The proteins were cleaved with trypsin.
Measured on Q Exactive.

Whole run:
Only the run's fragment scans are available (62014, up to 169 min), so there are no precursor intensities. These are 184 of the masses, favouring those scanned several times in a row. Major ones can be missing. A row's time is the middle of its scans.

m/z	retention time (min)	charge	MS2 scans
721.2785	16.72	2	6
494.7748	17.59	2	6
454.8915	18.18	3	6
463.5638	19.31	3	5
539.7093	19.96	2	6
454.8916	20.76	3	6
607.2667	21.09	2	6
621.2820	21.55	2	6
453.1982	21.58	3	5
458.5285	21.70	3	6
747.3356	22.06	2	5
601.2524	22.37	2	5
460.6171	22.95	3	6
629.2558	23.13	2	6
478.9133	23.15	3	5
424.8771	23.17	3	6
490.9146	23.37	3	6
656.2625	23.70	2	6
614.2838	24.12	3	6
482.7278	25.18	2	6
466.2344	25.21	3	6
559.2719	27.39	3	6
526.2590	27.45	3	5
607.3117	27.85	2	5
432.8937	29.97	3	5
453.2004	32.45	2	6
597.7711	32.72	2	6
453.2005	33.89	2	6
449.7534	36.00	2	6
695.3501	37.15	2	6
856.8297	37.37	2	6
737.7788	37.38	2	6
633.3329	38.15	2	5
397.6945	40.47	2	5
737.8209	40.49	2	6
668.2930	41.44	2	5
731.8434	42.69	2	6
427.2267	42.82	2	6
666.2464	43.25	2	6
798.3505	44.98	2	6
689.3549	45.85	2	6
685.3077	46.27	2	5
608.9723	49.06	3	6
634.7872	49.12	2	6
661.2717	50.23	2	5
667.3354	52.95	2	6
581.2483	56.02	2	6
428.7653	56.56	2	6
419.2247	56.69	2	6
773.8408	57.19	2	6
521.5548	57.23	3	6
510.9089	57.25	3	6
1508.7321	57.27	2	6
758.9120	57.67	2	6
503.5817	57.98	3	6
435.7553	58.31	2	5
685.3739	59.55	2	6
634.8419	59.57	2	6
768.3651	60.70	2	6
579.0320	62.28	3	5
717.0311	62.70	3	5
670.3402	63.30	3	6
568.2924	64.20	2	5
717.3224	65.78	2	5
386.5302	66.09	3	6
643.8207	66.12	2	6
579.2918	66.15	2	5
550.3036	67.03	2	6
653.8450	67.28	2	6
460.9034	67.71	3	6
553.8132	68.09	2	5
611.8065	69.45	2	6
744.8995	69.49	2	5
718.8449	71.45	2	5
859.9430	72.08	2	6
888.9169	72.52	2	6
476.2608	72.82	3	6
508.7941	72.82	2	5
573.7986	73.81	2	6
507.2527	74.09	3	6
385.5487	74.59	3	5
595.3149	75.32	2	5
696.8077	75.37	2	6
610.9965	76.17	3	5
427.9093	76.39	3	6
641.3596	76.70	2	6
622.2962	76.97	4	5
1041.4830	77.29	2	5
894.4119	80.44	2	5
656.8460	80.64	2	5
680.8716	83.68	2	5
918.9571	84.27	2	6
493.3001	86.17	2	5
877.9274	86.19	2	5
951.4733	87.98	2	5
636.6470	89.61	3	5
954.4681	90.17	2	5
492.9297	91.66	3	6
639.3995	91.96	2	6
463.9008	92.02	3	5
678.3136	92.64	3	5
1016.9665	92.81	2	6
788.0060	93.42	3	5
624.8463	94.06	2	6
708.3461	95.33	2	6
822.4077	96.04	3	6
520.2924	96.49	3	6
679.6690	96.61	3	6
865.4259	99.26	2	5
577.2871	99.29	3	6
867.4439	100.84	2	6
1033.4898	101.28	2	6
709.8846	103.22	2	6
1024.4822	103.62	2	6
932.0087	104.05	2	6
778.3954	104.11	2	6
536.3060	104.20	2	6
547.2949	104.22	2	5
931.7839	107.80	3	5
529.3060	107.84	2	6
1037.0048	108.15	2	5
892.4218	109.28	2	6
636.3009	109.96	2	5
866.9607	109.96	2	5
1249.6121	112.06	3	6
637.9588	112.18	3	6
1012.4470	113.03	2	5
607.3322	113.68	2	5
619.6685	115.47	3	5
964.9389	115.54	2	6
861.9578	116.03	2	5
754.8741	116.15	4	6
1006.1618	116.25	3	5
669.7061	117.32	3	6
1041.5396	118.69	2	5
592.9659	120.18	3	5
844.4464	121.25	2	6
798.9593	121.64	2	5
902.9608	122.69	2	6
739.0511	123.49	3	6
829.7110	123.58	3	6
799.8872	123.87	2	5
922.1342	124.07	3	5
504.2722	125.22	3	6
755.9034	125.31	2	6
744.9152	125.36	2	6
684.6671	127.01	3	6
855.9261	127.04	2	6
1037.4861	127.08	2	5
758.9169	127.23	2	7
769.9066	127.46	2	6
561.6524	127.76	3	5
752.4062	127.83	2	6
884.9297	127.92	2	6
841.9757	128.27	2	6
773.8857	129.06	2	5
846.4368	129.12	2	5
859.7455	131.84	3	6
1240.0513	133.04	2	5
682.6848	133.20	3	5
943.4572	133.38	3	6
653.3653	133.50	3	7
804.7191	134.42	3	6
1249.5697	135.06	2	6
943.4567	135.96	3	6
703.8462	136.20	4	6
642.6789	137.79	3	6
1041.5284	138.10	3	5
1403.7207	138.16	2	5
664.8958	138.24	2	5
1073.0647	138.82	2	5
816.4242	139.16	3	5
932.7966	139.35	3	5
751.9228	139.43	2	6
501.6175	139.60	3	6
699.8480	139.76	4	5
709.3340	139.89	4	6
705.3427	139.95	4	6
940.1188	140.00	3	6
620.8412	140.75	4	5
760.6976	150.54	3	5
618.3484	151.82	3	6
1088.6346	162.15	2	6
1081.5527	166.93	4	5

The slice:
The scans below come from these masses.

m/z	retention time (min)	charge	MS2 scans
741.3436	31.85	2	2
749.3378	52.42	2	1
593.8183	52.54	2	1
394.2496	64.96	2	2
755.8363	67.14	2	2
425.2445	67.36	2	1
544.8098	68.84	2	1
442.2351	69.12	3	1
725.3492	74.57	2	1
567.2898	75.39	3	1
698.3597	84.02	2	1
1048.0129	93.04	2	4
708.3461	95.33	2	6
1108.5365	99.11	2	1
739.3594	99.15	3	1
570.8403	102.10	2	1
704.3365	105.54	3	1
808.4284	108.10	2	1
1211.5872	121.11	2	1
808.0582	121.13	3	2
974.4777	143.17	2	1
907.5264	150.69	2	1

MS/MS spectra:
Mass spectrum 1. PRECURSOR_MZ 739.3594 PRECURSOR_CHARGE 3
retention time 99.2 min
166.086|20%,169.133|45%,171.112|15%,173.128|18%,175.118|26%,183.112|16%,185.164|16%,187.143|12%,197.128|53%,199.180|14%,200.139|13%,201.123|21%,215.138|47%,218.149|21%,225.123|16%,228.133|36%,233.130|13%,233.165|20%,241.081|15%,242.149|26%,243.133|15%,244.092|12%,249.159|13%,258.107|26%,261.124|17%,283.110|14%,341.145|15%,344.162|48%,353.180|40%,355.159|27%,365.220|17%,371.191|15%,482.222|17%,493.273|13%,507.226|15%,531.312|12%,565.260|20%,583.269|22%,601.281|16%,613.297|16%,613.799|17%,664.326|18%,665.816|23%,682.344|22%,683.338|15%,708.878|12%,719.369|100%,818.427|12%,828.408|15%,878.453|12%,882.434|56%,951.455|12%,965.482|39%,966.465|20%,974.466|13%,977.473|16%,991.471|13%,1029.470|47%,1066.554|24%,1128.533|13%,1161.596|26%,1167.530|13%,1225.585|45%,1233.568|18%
Shortlist:
1. ELQETVQYPVM[+15.9949]YPEQFAK | very high, 99%
Annotation: 169.133 internal-PV-CO; 183.112 y3^2; 197.128 internal-PV; 200.139 y2-H2O; 201.123 y2-NH3; 215.138 a2; 218.149 y2; 225.123 b2-H2O; 228.133 internal-VQ; 233.130 internal-YP-CO; 242.149 internal-LQ; 243.133 b2; 258.107 internal-QE; 261.124 internal-YP; 344.162 internal-PVM[+15.9949]; 353.180 b3-H2O; 355.159 internal-PEQ; 365.220 y3; 371.191 b3; 482.222 b4-H2O; 493.273 y4; 507.226 internal-YPVM[+15.9949]; 583.269 b5-H2O; 601.281 b5; 613.297 y10^2; 613.799 y10^2 iso1; 682.344 b6-H2O; 719.369 y6; 828.408 b7; 882.434 y7; 991.471 b8; 1029.470 y8; 1128.533 y9; 1161.596 y10-CH4SO; 1225.585 y10

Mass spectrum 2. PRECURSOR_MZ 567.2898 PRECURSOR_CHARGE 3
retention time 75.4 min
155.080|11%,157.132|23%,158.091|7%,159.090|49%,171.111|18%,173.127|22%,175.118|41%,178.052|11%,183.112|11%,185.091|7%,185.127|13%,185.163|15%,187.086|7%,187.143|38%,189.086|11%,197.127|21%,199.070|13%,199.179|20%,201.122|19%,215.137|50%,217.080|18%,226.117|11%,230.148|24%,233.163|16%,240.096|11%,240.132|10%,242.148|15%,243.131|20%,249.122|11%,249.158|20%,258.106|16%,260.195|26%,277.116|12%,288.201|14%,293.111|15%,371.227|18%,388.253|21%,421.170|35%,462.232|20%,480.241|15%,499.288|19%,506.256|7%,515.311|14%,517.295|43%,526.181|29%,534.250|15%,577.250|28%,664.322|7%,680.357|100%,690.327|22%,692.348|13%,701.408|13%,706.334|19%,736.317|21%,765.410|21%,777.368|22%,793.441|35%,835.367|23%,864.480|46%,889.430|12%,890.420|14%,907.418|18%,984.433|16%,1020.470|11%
Shortlist:
1. KTYSPEEVSAM[+15.9949]VLTK as its M+1 isotope | low, 60%
Annotation: 230.148 b2; 462.232 b4-H2O; 480.241 b4; 701.408 y7-CH4SO; 706.334 b6; 765.410 y7; 777.368 y14-NH3^2; 864.480 y8

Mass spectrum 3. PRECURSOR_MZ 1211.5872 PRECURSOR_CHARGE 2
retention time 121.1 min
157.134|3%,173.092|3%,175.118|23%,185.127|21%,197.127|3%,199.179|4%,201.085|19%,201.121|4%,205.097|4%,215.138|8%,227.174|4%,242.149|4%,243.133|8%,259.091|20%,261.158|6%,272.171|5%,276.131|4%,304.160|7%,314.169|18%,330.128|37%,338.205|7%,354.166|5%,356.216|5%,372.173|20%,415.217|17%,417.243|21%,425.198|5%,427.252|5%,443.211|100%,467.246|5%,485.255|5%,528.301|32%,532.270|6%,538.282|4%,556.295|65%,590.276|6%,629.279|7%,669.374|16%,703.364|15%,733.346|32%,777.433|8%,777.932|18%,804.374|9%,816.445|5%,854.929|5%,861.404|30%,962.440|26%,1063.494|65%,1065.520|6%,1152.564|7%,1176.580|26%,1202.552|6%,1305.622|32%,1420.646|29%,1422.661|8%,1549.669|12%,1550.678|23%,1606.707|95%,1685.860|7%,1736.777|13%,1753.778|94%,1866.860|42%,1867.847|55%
Shortlist: no reliable match

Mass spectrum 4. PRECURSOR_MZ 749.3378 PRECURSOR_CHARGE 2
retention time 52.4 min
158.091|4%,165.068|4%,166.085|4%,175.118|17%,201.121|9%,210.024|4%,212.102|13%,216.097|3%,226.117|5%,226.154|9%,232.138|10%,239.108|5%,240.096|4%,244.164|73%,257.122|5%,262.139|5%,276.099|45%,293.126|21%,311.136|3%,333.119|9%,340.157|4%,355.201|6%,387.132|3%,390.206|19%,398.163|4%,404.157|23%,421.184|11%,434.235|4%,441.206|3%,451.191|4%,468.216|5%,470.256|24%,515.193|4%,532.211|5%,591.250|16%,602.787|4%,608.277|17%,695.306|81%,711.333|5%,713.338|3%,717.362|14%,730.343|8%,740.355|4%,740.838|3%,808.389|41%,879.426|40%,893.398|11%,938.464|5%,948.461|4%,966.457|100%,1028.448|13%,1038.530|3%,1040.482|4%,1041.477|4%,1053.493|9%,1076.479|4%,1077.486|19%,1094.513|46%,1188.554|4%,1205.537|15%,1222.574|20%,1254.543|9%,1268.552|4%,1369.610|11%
Shortlist:
1. AGM[+15.9949]QQSAISW[+31.9898]GTGR | high, 90%
Annotation: 158.091 y1-NH3; 175.118 y1; 201.121 internal-IS; 212.102 b3-CH4SO; 216.097 internal-QS; 232.138 y2; 257.122 internal-QQ; 276.099 b3; 333.119 internal-GM[+15.9949]Q; 340.157 b4-CH4SO; 387.132 b4-NH3; 390.206 y4; 404.157 b4; 468.216 b5-CH4SO; 515.193 b5-NH3; 532.211 b5; 591.250 y5-NH3; 602.787 y11-H2O^2; 608.277 y5; 695.306 y6; 808.389 y7; 879.426 y8; 966.457 y9; 1077.486 y10-NH3; 1094.513 y10; 1205.537 y11-NH3; 1222.574 y11; 1369.610 y12

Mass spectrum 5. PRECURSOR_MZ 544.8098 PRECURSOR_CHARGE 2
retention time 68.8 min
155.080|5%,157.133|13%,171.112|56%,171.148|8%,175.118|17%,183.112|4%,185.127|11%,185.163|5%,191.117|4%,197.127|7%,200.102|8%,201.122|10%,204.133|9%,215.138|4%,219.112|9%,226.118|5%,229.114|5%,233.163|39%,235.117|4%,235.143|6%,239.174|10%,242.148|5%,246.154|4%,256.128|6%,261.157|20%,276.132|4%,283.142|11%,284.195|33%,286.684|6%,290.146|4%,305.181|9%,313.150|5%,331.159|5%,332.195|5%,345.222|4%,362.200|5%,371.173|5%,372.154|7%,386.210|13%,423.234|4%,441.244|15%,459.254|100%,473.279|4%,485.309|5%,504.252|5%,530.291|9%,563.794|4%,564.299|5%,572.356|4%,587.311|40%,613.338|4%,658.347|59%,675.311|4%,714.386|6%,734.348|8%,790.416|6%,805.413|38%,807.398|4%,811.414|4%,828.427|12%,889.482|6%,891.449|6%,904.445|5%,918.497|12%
Shortlist:
1. AVLFAGAPGTGK | very high, 99%
Annotation: 155.080 internal-PG; 171.112 b2; 191.117 internal-FA-CO; 200.102 internal-AGA; 204.133 y2; 219.112 internal-FA; 226.118 internal-GAP; 233.163 internal-LF-CO; 256.128 internal-PGT; 261.157 internal-LF; 276.132 internal-FAG; 284.195 b3; 305.181 y3; 313.150 internal-PGTG; 332.195 internal-LFA; 362.200 y4; 441.244 y5-H2O; 459.254 y5; 530.291 y6; 587.311 y7; 658.347 y8; 805.413 y9; 918.497 y10

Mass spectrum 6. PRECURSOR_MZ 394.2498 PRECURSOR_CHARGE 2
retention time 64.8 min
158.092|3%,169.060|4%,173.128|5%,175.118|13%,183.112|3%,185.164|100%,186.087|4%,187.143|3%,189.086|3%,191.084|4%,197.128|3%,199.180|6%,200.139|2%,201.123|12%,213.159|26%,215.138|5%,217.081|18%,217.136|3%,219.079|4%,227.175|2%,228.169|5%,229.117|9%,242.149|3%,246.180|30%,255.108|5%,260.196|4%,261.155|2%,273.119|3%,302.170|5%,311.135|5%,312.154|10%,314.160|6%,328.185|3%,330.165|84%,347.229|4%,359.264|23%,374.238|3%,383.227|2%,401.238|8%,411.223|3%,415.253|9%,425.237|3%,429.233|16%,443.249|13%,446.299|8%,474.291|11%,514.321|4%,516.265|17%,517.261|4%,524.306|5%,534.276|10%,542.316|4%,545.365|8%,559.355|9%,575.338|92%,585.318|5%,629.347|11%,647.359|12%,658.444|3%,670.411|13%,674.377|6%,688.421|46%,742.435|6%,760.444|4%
Shortlist:
1. VLTDIKV | low, 45%
2. VLTDLKV | low, 45%
Annotation, taking the likeliest candidate: 185.164 a2; 187.143 internal-LT-CO; 189.086 internal-TD-CO; 197.128 internal-LT-H2O; 201.123 internal-DI-CO; 213.159 b2; 215.138 internal-LT; 217.081 internal-TD; 228.169 y2-H2O; 229.117 internal-DI; 246.180 y2; 312.154 internal-LTD-H2O; 330.165 internal-LTD; 359.264 y3; 401.238 a4; 411.223 b4-H2O; 429.233 b4; 443.249 internal-LTDI; 474.291 y4; 514.321 a5; 524.306 b5-H2O; 542.316 b5; 575.338 y5; 670.411 b6; 688.421 y6

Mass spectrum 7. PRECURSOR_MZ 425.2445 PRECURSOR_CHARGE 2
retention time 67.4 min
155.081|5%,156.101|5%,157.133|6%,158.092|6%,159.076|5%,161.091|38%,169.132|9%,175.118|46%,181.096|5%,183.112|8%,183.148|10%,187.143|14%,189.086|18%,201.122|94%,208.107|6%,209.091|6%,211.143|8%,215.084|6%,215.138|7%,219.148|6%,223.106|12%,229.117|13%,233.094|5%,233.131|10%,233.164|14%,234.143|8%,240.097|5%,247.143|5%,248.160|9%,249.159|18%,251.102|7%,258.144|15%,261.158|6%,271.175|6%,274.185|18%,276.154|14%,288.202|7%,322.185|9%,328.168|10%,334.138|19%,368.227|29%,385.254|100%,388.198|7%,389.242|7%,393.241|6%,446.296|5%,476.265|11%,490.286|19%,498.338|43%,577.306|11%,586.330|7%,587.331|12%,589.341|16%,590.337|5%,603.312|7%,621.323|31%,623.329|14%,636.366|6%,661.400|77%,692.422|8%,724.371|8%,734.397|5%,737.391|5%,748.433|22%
Shortlist:
1. TSYLPLR | very high, 98%
Annotation: 158.092 y1-NH3; 161.091 a2; 175.118 y1; 183.148 internal-LP-CO; 189.086 b2; 211.143 internal-LP; 223.106 internal-SY-CO; 251.102 internal-SY; 271.175 y2-NH3; 288.202 y2; 334.138 b3-H2O; 368.227 y3-NH3; 385.254 y3; 498.338 y4; 661.400 y5; 748.433 y6

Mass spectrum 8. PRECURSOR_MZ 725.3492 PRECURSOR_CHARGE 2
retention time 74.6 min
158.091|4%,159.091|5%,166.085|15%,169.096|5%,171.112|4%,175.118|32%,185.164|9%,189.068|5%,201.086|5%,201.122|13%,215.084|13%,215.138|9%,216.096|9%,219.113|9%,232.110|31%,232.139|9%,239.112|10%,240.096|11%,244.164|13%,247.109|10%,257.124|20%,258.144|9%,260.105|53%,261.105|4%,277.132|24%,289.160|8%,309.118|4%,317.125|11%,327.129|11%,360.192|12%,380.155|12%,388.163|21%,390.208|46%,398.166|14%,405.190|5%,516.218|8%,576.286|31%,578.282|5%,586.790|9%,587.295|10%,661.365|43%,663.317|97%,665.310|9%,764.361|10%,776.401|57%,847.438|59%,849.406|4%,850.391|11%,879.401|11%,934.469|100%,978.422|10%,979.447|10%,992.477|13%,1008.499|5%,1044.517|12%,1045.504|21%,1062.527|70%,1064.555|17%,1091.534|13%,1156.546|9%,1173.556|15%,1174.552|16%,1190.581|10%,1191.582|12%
Against scan 4, the neutral mass is about 47.98 Da lighter. The peaks in common include scan 4's y1, y2 and y4.
Shortlist:
1. AGMQQSAISWGTGR | very high, 99%
Annotation: 158.091 y1-NH3; 159.091 immonium W; 175.118 y1; 189.068 internal-GM; 201.122 internal-IS; 216.096 internal-QS; 232.110 a3; 232.139 y2; 257.124 internal-QQ; 260.105 b3; 317.125 internal-GMQ; 388.163 b4; 390.208 y4; 516.218 b5; 576.286 y5; 586.790 y11-H2O^2; 587.295 y11-H2O^2 iso1; 663.317 y6; 776.401 y7; 847.438 y8; 934.469 y9; 1044.517 y10-H2O; 1045.504 y10-NH3; 1062.527 y10; 1173.556 y11-NH3; 1174.552 y11-NH3 iso1; 1190.581 y11; 1191.582 y11 iso1

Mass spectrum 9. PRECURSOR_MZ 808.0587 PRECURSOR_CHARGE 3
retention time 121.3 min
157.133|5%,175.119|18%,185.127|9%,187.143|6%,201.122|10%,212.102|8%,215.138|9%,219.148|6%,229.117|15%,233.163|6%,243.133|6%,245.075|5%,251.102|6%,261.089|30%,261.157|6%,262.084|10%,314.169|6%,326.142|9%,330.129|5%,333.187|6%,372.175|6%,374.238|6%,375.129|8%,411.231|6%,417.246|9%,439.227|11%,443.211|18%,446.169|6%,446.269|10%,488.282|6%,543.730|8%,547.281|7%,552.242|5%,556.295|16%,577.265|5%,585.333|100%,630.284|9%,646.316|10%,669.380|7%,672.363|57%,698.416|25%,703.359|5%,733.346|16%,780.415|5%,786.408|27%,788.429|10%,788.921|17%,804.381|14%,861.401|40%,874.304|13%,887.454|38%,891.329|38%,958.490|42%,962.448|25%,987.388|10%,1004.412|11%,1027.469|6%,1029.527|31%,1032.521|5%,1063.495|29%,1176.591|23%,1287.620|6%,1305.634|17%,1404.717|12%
Shortlist:
1. IAEEIVFGED[+14.0157]E[+14.0157]VTTGASNDLER | low, 40%
2. IAEEIVFGE[+14.0157]DE[+14.0157]VTTGASNDLER | very low, 25%
3. IAEEIVFGE[+14.0157]D[+14.0157]EVTTGASNDLER | very low, 10%
Annotation, taking the likeliest candidate: 157.133 a2; 175.119 y1; 185.127 b2; 314.169 b3; 330.129 internal-AEE; 372.175 internal-EEI; 417.246 y3; 443.211 b4; 556.295 b5; 646.316 y5; 733.346 y6; 804.381 y7; 861.401 y8; 962.448 y9; 1063.495 y10; 1287.620 y12-H2O

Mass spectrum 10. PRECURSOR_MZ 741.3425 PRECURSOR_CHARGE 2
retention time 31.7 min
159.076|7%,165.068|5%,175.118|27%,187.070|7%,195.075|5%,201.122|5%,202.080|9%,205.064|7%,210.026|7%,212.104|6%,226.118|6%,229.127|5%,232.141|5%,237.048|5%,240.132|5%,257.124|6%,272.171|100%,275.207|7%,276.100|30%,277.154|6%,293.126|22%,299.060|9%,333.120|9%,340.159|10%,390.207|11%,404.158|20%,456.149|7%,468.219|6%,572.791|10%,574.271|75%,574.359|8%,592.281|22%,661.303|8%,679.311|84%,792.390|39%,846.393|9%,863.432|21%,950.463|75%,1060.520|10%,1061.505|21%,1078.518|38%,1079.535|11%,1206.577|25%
Relative to scan 4, this peptide measures about 15.99 Da lighter. The peaks in common include that scan's b3, b4, y1, y2 and y4. Moved by the same mass: that scan's y5 to 592.281, y6 to 679.311, y7 to 792.390, y8 to 863.432, y9 to 950.463.
Shortlist:
1. AGM[+15.9949]QQSAISW[+15.9949]GTGR | high, 90%
Annotation: 159.076 internal-SA; 175.118 y1; 201.122 internal-IS; 205.064 internal-GM[+15.9949]; 229.127 internal-QQ-CO; 232.141 y2; 257.124 internal-QQ; 276.100 b3; 333.120 internal-GM[+15.9949]Q; 340.159 b4-CH4SO; 390.207 y4; 404.158 b4; 468.219 b5-CH4SO; 574.271 y5-H2O; 592.281 y5; 661.303 y6-H2O; 679.311 y6; 792.390 y7; 863.432 y8; 950.463 y9; 1060.520 y10-H2O; 1078.518 y10; 1206.577 y11

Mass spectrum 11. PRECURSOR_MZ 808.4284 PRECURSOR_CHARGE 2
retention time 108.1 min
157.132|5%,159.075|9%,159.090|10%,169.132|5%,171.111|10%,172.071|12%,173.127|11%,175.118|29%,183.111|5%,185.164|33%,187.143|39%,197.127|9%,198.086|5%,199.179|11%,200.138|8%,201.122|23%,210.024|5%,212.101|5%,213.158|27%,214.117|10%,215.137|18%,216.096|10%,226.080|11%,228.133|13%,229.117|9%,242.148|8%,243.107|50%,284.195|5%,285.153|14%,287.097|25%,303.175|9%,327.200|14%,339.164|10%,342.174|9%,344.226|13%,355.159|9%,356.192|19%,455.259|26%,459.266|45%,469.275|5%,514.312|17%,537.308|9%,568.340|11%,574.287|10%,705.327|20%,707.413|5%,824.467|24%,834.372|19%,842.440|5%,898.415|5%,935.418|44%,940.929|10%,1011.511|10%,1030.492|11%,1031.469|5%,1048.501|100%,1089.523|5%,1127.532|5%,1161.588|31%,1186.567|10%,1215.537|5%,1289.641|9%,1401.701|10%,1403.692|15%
Shortlist:
1. IVNQILTEMDGVGAR | very high, 99%
Annotation: 175.118 y1; 185.164 a2; 187.143 internal-LT-CO; 197.127 internal-LT-H2O; 213.158 b2; 214.117 internal-VN; 215.137 internal-LT; 228.133 internal-VGA; 242.148 internal-QI; 243.107 internal-NQ; 285.153 internal-GVGA; 303.175 y3; 327.200 b3; 342.174 internal-VNQ; 356.192 internal-NQI; 455.259 b4; 459.266 y5; 469.275 internal-NQIL; 568.340 b5; 574.287 y6; 705.327 y7; 834.372 y8; 935.418 y9; 1030.492 y10-H2O; 1031.469 y10-NH3; 1048.501 y10; 1161.588 y11; 1289.641 y12; 1403.692 y13

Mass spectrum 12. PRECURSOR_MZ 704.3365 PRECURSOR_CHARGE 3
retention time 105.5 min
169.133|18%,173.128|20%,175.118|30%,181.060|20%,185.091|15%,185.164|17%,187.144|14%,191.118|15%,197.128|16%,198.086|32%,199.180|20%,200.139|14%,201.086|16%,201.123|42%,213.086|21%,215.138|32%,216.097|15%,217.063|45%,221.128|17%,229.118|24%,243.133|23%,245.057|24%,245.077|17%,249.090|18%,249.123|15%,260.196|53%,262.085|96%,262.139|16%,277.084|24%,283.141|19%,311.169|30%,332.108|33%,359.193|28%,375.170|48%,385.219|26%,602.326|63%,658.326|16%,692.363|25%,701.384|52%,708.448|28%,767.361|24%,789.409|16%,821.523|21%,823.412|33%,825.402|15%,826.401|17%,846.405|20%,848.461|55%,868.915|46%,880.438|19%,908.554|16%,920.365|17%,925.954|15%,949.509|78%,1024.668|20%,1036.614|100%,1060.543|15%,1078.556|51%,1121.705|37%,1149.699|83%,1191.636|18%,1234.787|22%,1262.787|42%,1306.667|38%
Shortlist:
1. M[+15.9949]NLSDEVDLETFVSRPDK | very high, 99%
Annotation: 198.086 b2-CH4SO; 245.057 b2-NH3; 262.085 b2; 262.139 y2; 311.169 b3-CH4SO; 332.108 internal-SDE; 359.193 y3; 375.170 b3; 602.326 y5; 825.402 y14^2; 848.461 y7; 868.915 y15^2; 920.365 b8; 949.509 y8; 1060.543 y9-H2O; 1078.556 y9; 1191.636 y10; 1306.667 y11

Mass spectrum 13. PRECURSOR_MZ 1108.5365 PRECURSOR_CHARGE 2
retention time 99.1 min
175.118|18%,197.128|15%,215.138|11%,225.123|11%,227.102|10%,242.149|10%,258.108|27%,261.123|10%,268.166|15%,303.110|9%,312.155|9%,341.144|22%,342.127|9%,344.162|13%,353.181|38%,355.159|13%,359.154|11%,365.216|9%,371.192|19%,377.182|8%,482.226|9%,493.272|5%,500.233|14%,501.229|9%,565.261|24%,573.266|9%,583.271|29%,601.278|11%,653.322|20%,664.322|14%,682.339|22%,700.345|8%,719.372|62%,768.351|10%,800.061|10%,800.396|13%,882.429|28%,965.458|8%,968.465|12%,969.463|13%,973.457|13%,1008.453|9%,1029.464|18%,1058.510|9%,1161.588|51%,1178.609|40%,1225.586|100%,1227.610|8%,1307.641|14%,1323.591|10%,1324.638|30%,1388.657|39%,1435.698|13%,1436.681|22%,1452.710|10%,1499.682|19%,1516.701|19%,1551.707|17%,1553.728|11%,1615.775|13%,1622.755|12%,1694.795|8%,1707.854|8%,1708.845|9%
The same neutral mass as scan 1, in a different charge state and at about the same time. Recurring here: that scan's b3, b5, y3, y4, y6, y7, y8 and y10.
Shortlist:
1. ELQETVQYPVM[+15.9949]YPEQFAK | very high, 99%
Annotation: 197.128 internal-PV; 215.138 a2; 225.123 b2-H2O; 227.102 internal-PE; 242.149 internal-LQ; 258.108 internal-QE; 261.123 internal-YP; 341.144 internal-QET-H2O; 344.162 internal-PVM[+15.9949]; 353.181 b3-H2O; 355.159 internal-PEQ; 359.154 internal-QET; 365.216 y3; 371.192 b3; 482.226 b4-H2O; 493.272 y4; 500.233 b4; 573.266 internal-PEQFA; 583.271 b5-H2O; 601.278 b5; 682.339 b6-H2O; 700.345 b6; 719.372 y6; 882.429 y7; 973.457 b8-H2O; 1029.464 y8; 1161.588 y10-CH4SO; 1225.586 y10; 1388.657 y11; 1452.710 y12-CH4SO; 1499.682 y12-NH3; 1516.701 y12; 1615.775 y13

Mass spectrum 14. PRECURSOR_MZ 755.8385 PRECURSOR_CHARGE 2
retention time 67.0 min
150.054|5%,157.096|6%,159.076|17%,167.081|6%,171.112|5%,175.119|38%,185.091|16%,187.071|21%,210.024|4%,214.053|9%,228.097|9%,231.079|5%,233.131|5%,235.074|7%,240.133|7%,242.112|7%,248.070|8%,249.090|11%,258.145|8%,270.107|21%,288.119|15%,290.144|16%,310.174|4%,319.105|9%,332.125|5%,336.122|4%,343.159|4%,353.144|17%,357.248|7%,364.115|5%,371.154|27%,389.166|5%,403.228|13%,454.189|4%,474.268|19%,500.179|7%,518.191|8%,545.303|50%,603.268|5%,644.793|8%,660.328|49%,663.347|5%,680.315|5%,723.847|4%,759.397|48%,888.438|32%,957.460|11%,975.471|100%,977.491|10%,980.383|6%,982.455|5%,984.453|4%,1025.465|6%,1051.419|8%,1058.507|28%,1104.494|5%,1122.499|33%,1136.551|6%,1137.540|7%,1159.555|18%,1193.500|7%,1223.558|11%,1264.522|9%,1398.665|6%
Shortlist:
1. DATTMSEVDSAIDR | very high, 99%
Annotation: 159.076 a2; 175.119 y1; 187.071 b2; 270.107 b3-H2O; 288.119 b3; 290.144 y2; 371.154 b4-H2O; 389.166 b4; 403.228 y3; 474.268 y4; 603.268 y11-H2O^2; 1104.494 y10-H2O; 1122.499 y10; 1223.558 y11

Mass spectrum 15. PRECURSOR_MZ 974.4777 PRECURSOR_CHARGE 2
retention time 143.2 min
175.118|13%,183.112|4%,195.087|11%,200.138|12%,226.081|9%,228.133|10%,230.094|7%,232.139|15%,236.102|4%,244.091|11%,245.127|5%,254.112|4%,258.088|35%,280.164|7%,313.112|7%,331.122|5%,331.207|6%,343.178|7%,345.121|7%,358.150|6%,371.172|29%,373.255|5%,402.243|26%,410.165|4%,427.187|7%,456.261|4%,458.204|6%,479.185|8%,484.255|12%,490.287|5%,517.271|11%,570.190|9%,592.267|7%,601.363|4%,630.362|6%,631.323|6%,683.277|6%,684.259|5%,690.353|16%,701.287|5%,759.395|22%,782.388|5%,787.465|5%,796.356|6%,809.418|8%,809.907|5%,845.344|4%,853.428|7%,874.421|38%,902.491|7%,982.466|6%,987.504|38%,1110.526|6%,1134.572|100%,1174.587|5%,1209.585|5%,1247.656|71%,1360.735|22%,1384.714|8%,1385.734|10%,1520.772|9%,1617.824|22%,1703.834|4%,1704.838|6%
Shortlist:
1. ENSPC[+57.0215]IIFIDEIDAVGR | very high, 99%
Annotation: 175.118 y1; 226.081 b2-H2O; 228.133 internal-AVG; 230.094 internal-PC[+57.0215]-CO; 232.139 y2; 244.091 b2; 258.088 internal-PC[+57.0215]; 313.112 b3-H2O; 331.122 b3; 331.207 y3; 345.121 internal-SPC[+57.0215]; 371.172 internal-PC[+57.0215]I; 402.243 y4; 410.165 b4-H2O; 458.204 internal-SPC[+57.0215]I; 484.255 internal-PC[+57.0215]II; 517.271 y5; 570.190 b5-H2O; 631.323 internal-PC[+57.0215]IIF; 683.277 b6-H2O; 684.259 b6-NH3; 701.287 b6; 759.395 y7; 796.356 b7-H2O; 809.418 y14^2; 874.421 y8; 987.504 y9; 1134.572 y10; 1247.656 y11; 1360.735 y12; 1520.772 y13; 1617.824 y14; 1704.838 y15

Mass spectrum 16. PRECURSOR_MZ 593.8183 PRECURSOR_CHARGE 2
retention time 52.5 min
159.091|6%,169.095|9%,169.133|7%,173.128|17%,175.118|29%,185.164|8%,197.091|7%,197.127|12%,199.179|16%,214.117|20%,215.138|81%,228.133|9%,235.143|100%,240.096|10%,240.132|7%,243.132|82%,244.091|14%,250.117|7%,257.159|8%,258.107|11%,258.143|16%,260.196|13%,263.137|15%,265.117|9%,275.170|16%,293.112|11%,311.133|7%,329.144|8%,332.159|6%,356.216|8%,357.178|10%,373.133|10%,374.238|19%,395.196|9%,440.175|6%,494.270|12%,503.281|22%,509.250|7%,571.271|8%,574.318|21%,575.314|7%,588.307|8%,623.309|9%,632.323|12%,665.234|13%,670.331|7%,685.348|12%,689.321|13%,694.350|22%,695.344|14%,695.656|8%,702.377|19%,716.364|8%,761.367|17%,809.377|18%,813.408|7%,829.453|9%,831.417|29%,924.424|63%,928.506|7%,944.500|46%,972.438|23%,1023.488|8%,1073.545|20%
Shortlist:
1. ELIEAGAEVGAK | high, 95%
Annotation: 215.138 a2; 228.133 internal-VGA; 240.096 internal-EAG-H2O; 243.132 b2; 257.159 y3-H2O; 258.107 internal-EAG; 258.143 y3-NH3; 275.170 y3; 329.144 internal-EAGA; 356.216 b3; 374.238 y4; 503.281 y5; 574.318 y6; 685.348 y8-NH3; 702.377 y8; 831.417 y9; 944.500 y10

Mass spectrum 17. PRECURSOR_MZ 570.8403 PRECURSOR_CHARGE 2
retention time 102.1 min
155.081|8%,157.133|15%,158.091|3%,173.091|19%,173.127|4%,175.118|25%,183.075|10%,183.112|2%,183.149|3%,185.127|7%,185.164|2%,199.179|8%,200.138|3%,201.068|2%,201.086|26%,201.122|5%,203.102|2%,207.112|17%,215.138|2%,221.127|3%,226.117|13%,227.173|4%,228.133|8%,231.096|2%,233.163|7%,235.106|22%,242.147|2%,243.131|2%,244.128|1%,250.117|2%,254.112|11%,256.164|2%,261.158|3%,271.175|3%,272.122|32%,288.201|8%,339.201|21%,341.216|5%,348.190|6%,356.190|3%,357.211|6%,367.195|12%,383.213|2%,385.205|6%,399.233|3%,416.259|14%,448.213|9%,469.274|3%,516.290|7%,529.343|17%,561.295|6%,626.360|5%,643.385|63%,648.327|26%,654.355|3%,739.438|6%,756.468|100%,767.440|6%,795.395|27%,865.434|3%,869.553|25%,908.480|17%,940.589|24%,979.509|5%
Shortlist:
1. EAAILNLQLR | very high, 99%
Annotation: 157.133 internal-AI-CO; 158.091 y1-NH3; 173.091 a2; 175.118 y1; 183.075 b2-H2O; 185.127 internal-AI; 199.179 internal-IL-CO; 200.138 internal-LN-CO; 201.086 b2; 227.173 internal-IL; 228.133 internal-LN; 242.147 internal-LQ; 244.128 a3; 254.112 b3-H2O; 256.164 internal-AAI; 271.175 y2-NH3; 272.122 b3; 288.201 y2; 341.216 internal-ILN; 356.190 internal-NLQ; 357.211 a4; 367.195 b4-H2O; 385.205 b4; 399.233 y3-NH3; 416.259 y3; 469.274 internal-LNLQ; 529.343 y4; 626.360 y5-NH3; 643.385 y5; 739.438 y6-NH3; 756.468 y6; 869.553 y7; 940.589 y8

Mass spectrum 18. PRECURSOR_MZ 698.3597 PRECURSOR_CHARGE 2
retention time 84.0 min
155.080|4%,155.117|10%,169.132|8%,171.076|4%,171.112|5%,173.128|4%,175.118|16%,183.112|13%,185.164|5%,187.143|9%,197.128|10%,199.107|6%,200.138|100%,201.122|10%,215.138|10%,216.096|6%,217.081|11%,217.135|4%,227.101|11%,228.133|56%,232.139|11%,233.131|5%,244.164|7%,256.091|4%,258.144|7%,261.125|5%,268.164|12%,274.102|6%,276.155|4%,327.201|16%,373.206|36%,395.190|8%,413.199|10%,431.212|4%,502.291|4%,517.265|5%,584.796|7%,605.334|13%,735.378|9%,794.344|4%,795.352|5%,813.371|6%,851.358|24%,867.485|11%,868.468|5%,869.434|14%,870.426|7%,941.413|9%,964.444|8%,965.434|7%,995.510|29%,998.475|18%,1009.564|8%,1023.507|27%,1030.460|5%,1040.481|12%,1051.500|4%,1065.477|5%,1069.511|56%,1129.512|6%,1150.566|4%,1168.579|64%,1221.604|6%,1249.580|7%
Shortlist:
1. NIVAEYTPLPEK and a sodium ion in place of a proton (+21.982 Da), position not fixed by the fragments | high, 90%
Annotation: 171.112 internal-VA; 199.107 internal-TP; 200.138 a2; 227.101 internal-PE; 228.133 b2; 258.144 y2-H2O; 276.155 y2; 327.201 b3; 373.206 y3; 584.796 y10^2; 813.371 b7; 995.510 a9; 998.475 y8; 1023.507 b9; 1051.500 y9-H2O; 1069.511 y9; 1150.566 y10-H2O; 1168.579 y10

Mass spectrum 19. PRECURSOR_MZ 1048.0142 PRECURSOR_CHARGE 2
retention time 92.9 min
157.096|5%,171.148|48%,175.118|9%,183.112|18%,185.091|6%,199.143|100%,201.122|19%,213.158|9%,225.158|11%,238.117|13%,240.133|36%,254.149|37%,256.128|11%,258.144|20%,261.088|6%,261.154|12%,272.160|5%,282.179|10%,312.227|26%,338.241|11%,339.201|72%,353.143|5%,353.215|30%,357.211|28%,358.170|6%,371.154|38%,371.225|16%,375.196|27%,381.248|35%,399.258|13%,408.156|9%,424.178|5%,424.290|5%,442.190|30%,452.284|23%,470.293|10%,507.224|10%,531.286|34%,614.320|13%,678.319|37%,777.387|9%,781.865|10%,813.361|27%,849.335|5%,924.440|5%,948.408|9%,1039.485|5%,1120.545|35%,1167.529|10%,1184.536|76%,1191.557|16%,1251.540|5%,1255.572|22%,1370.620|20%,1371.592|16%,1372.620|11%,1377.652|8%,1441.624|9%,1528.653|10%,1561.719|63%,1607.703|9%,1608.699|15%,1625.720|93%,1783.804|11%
Shortlist:
1. VVISAPSADAPM[+31.9898]FVM[+15.9949]GVNNK | high, 85%
Annotation: 157.096 internal-GV; 171.148 a2; 183.112 internal-IS-H2O; 185.091 internal-PS; 199.143 b2; 201.122 internal-IS; 213.158 internal-VI; 238.117 internal-SAP-H2O; 254.149 internal-ISA-H2O; 256.128 internal-SAP; 261.088 internal-PM[+31.9898]; 261.154 y2; 272.160 internal-ISA; 312.227 b3; 358.170 y3-NH3; 371.154 internal-PSAD; 371.225 internal-VISA; 375.196 y3; 381.248 b4-H2O; 399.258 b4; 408.156 internal-PM[+31.9898]F; 442.190 internal-PSADA; 452.284 b5-H2O; 470.293 b5; 507.224 internal-PM[+31.9898]FV; 531.286 y5; 614.320 y6-CH4SO; 678.319 y6; 777.387 y7; 813.361 y15^2; 1039.485 precursor-NH3^2; 1120.545 y10-CH4SO; 1184.536 y10; 1255.572 y11; 1441.624 y13; 1561.719 y15-CH4SO; 1607.703 y15-H2O; 1608.699 y15-NH3; 1625.720 y15

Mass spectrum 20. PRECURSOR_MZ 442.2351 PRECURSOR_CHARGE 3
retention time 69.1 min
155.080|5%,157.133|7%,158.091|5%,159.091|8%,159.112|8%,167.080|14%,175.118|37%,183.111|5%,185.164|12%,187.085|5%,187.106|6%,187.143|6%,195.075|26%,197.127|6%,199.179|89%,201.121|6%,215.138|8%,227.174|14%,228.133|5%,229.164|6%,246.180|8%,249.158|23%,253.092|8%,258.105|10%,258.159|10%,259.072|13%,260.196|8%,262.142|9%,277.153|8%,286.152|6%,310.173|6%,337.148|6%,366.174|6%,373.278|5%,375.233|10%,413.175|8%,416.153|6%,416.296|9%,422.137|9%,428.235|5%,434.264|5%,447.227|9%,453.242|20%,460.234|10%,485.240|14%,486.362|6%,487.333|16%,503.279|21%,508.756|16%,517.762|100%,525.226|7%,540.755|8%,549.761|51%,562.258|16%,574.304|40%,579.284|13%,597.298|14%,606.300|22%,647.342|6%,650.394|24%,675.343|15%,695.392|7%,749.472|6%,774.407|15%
Shortlist: unknown

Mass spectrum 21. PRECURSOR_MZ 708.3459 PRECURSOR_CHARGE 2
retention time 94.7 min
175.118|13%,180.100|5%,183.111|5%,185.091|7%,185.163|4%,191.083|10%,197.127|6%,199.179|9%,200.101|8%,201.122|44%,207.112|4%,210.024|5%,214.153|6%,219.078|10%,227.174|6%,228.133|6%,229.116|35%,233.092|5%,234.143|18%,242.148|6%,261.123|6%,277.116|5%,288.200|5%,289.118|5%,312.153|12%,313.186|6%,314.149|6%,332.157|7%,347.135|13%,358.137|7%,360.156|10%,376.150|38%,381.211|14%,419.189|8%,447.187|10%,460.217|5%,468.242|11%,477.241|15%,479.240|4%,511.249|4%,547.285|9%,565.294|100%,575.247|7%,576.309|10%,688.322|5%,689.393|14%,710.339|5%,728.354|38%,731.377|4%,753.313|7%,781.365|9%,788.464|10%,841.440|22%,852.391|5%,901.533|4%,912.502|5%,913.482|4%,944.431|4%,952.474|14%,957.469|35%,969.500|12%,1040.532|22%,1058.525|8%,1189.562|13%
Shortlist:
1. DLM[+15.9949]AQLYPSFSK | very high, 99%
Annotation: 185.091 internal-PS; 191.083 internal-M[+15.9949]A-CO; 200.101 internal-AQ; 201.122 a2; 214.153 internal-QL-CO; 219.078 internal-M[+15.9949]A; 229.116 b2; 234.143 y2; 242.148 internal-QL; 261.123 internal-LM[+15.9949]; 312.153 b3-CH4SO; 313.186 internal-AQL; 314.149 internal-PSF-H2O; 332.157 internal-PSF; 347.135 internal-M[+15.9949]AQ; 358.137 b3-H2O; 376.150 b3; 381.211 y3; 419.189 a4; 447.187 b4; 460.217 internal-LM[+15.9949]AQ; 468.242 y4; 511.249 b5-CH4SO; 547.285 y5-H2O; 565.294 y5; 575.247 b5; 688.322 b6; 710.339 y6-H2O; 728.354 y6; 841.440 y7; 952.474 y8-NH3; 969.500 y8; 1040.532 y9

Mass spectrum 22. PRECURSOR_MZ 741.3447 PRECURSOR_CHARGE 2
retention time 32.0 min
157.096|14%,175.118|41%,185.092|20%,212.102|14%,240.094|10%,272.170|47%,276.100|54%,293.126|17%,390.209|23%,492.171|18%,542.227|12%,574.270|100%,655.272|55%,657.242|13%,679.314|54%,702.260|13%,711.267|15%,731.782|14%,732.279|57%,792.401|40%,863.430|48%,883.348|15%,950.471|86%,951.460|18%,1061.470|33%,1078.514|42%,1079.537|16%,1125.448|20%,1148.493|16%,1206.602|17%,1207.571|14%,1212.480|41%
The same precursor as scan 10 and at about the same time. Shared peaks include scan 10's y1, y4, y6, y7, y8, y9, y10 and y11.
Shortlist:
1. AGM[+15.9949]QQSAISW[+15.9949]GTGR | moderate, 75%
Annotation: 175.118 y1; 212.102 b3-CH4SO; 276.100 b3; 390.209 y4; 574.270 y5-H2O; 679.314 y6; 792.401 y7; 863.430 y8; 950.471 y9; 1078.514 y10; 1206.602 y11

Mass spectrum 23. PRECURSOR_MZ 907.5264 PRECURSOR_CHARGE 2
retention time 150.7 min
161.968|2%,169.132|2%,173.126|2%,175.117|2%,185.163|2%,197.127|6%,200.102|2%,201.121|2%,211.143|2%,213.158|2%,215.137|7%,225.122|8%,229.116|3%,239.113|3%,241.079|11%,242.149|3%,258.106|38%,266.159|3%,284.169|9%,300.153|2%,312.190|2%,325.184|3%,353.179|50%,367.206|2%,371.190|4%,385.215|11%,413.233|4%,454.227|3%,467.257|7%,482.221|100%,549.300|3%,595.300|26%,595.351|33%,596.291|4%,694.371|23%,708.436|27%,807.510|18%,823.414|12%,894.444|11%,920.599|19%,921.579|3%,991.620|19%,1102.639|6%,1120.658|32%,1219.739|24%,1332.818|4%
Shortlist:
1. [-17.0265]-QIQELVEALVLPLTHK | very high, 99%
Annotation: 185.163 internal-LV-CO; 197.127 a2; 201.121 internal-VE-CO; 211.143 internal-LP; 213.158 internal-LV; 215.137 internal-LT; 225.122 b2; 229.116 internal-VE; 239.113 internal-TH; 242.149 internal-IQ; 258.106 internal-QE; 266.159 y2-H2O; 284.169 y2; 300.153 internal-VEA; 312.190 internal-PLT; 325.184 a3; 353.179 b3; 367.206 y3-H2O; 371.190 internal-IQE; 385.215 y3; 413.233 internal-LVEA; 454.227 a4; 482.221 b4; 595.300 b5; 595.351 y5; 694.371 b6; 708.436 y6; 807.510 y7; 823.414 b7; 894.444 b8; 920.599 y8; 991.620 y9; 1102.639 y10-H2O; 1120.658 y10; 1219.739 y11; 1332.818 y12

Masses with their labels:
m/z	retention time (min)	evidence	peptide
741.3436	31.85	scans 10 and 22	AGM[+15.9949]QQSAISW[+15.9949]GTGR
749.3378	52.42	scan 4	AGM[+15.9949]QQSAISW[+31.9898]GTGR
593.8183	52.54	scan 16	ELIEAGAEVGAK
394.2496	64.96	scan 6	VLTDIKV (I or L uncertain)
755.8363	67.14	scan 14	DATTMSEVDSAIDR
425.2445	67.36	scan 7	TSYLPLR
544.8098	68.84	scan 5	AVLFAGAPGTGK
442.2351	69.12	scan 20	unknown
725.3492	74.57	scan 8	AGMQQSAISWGTGR
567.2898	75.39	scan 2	KTYSPEEVSAM[+15.9949]VLTK as its M+1 isotope (uncertain)
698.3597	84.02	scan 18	NIVAEYTPLPEK and a sodium ion in place of a proton (+21.982 Da), position not fixed by the fragments
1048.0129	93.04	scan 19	VVISAPSADAPM[+31.9898]FVM[+15.9949]GVNNK
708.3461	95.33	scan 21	DLM[+15.9949]AQLYPSFSK
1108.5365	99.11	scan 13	ELQETVQYPVM[+15.9949]YPEQFAK
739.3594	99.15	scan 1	ELQETVQYPVM[+15.9949]YPEQFAK
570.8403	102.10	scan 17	EAAILNLQLR
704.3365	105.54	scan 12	M[+15.9949]NLSDEVDLETFVSRPDK
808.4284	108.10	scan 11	IVNQILTEMDGVGAR
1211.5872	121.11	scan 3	unknown
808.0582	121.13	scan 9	IAEEIVFGED[+14.0157]E[+14.0157]VTTGASNDLER (only a guess)
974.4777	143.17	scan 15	ENSPC[+57.0215]IIFIDEIDAVGR
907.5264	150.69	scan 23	[-17.0265]-QIQELVEALVLPLTHK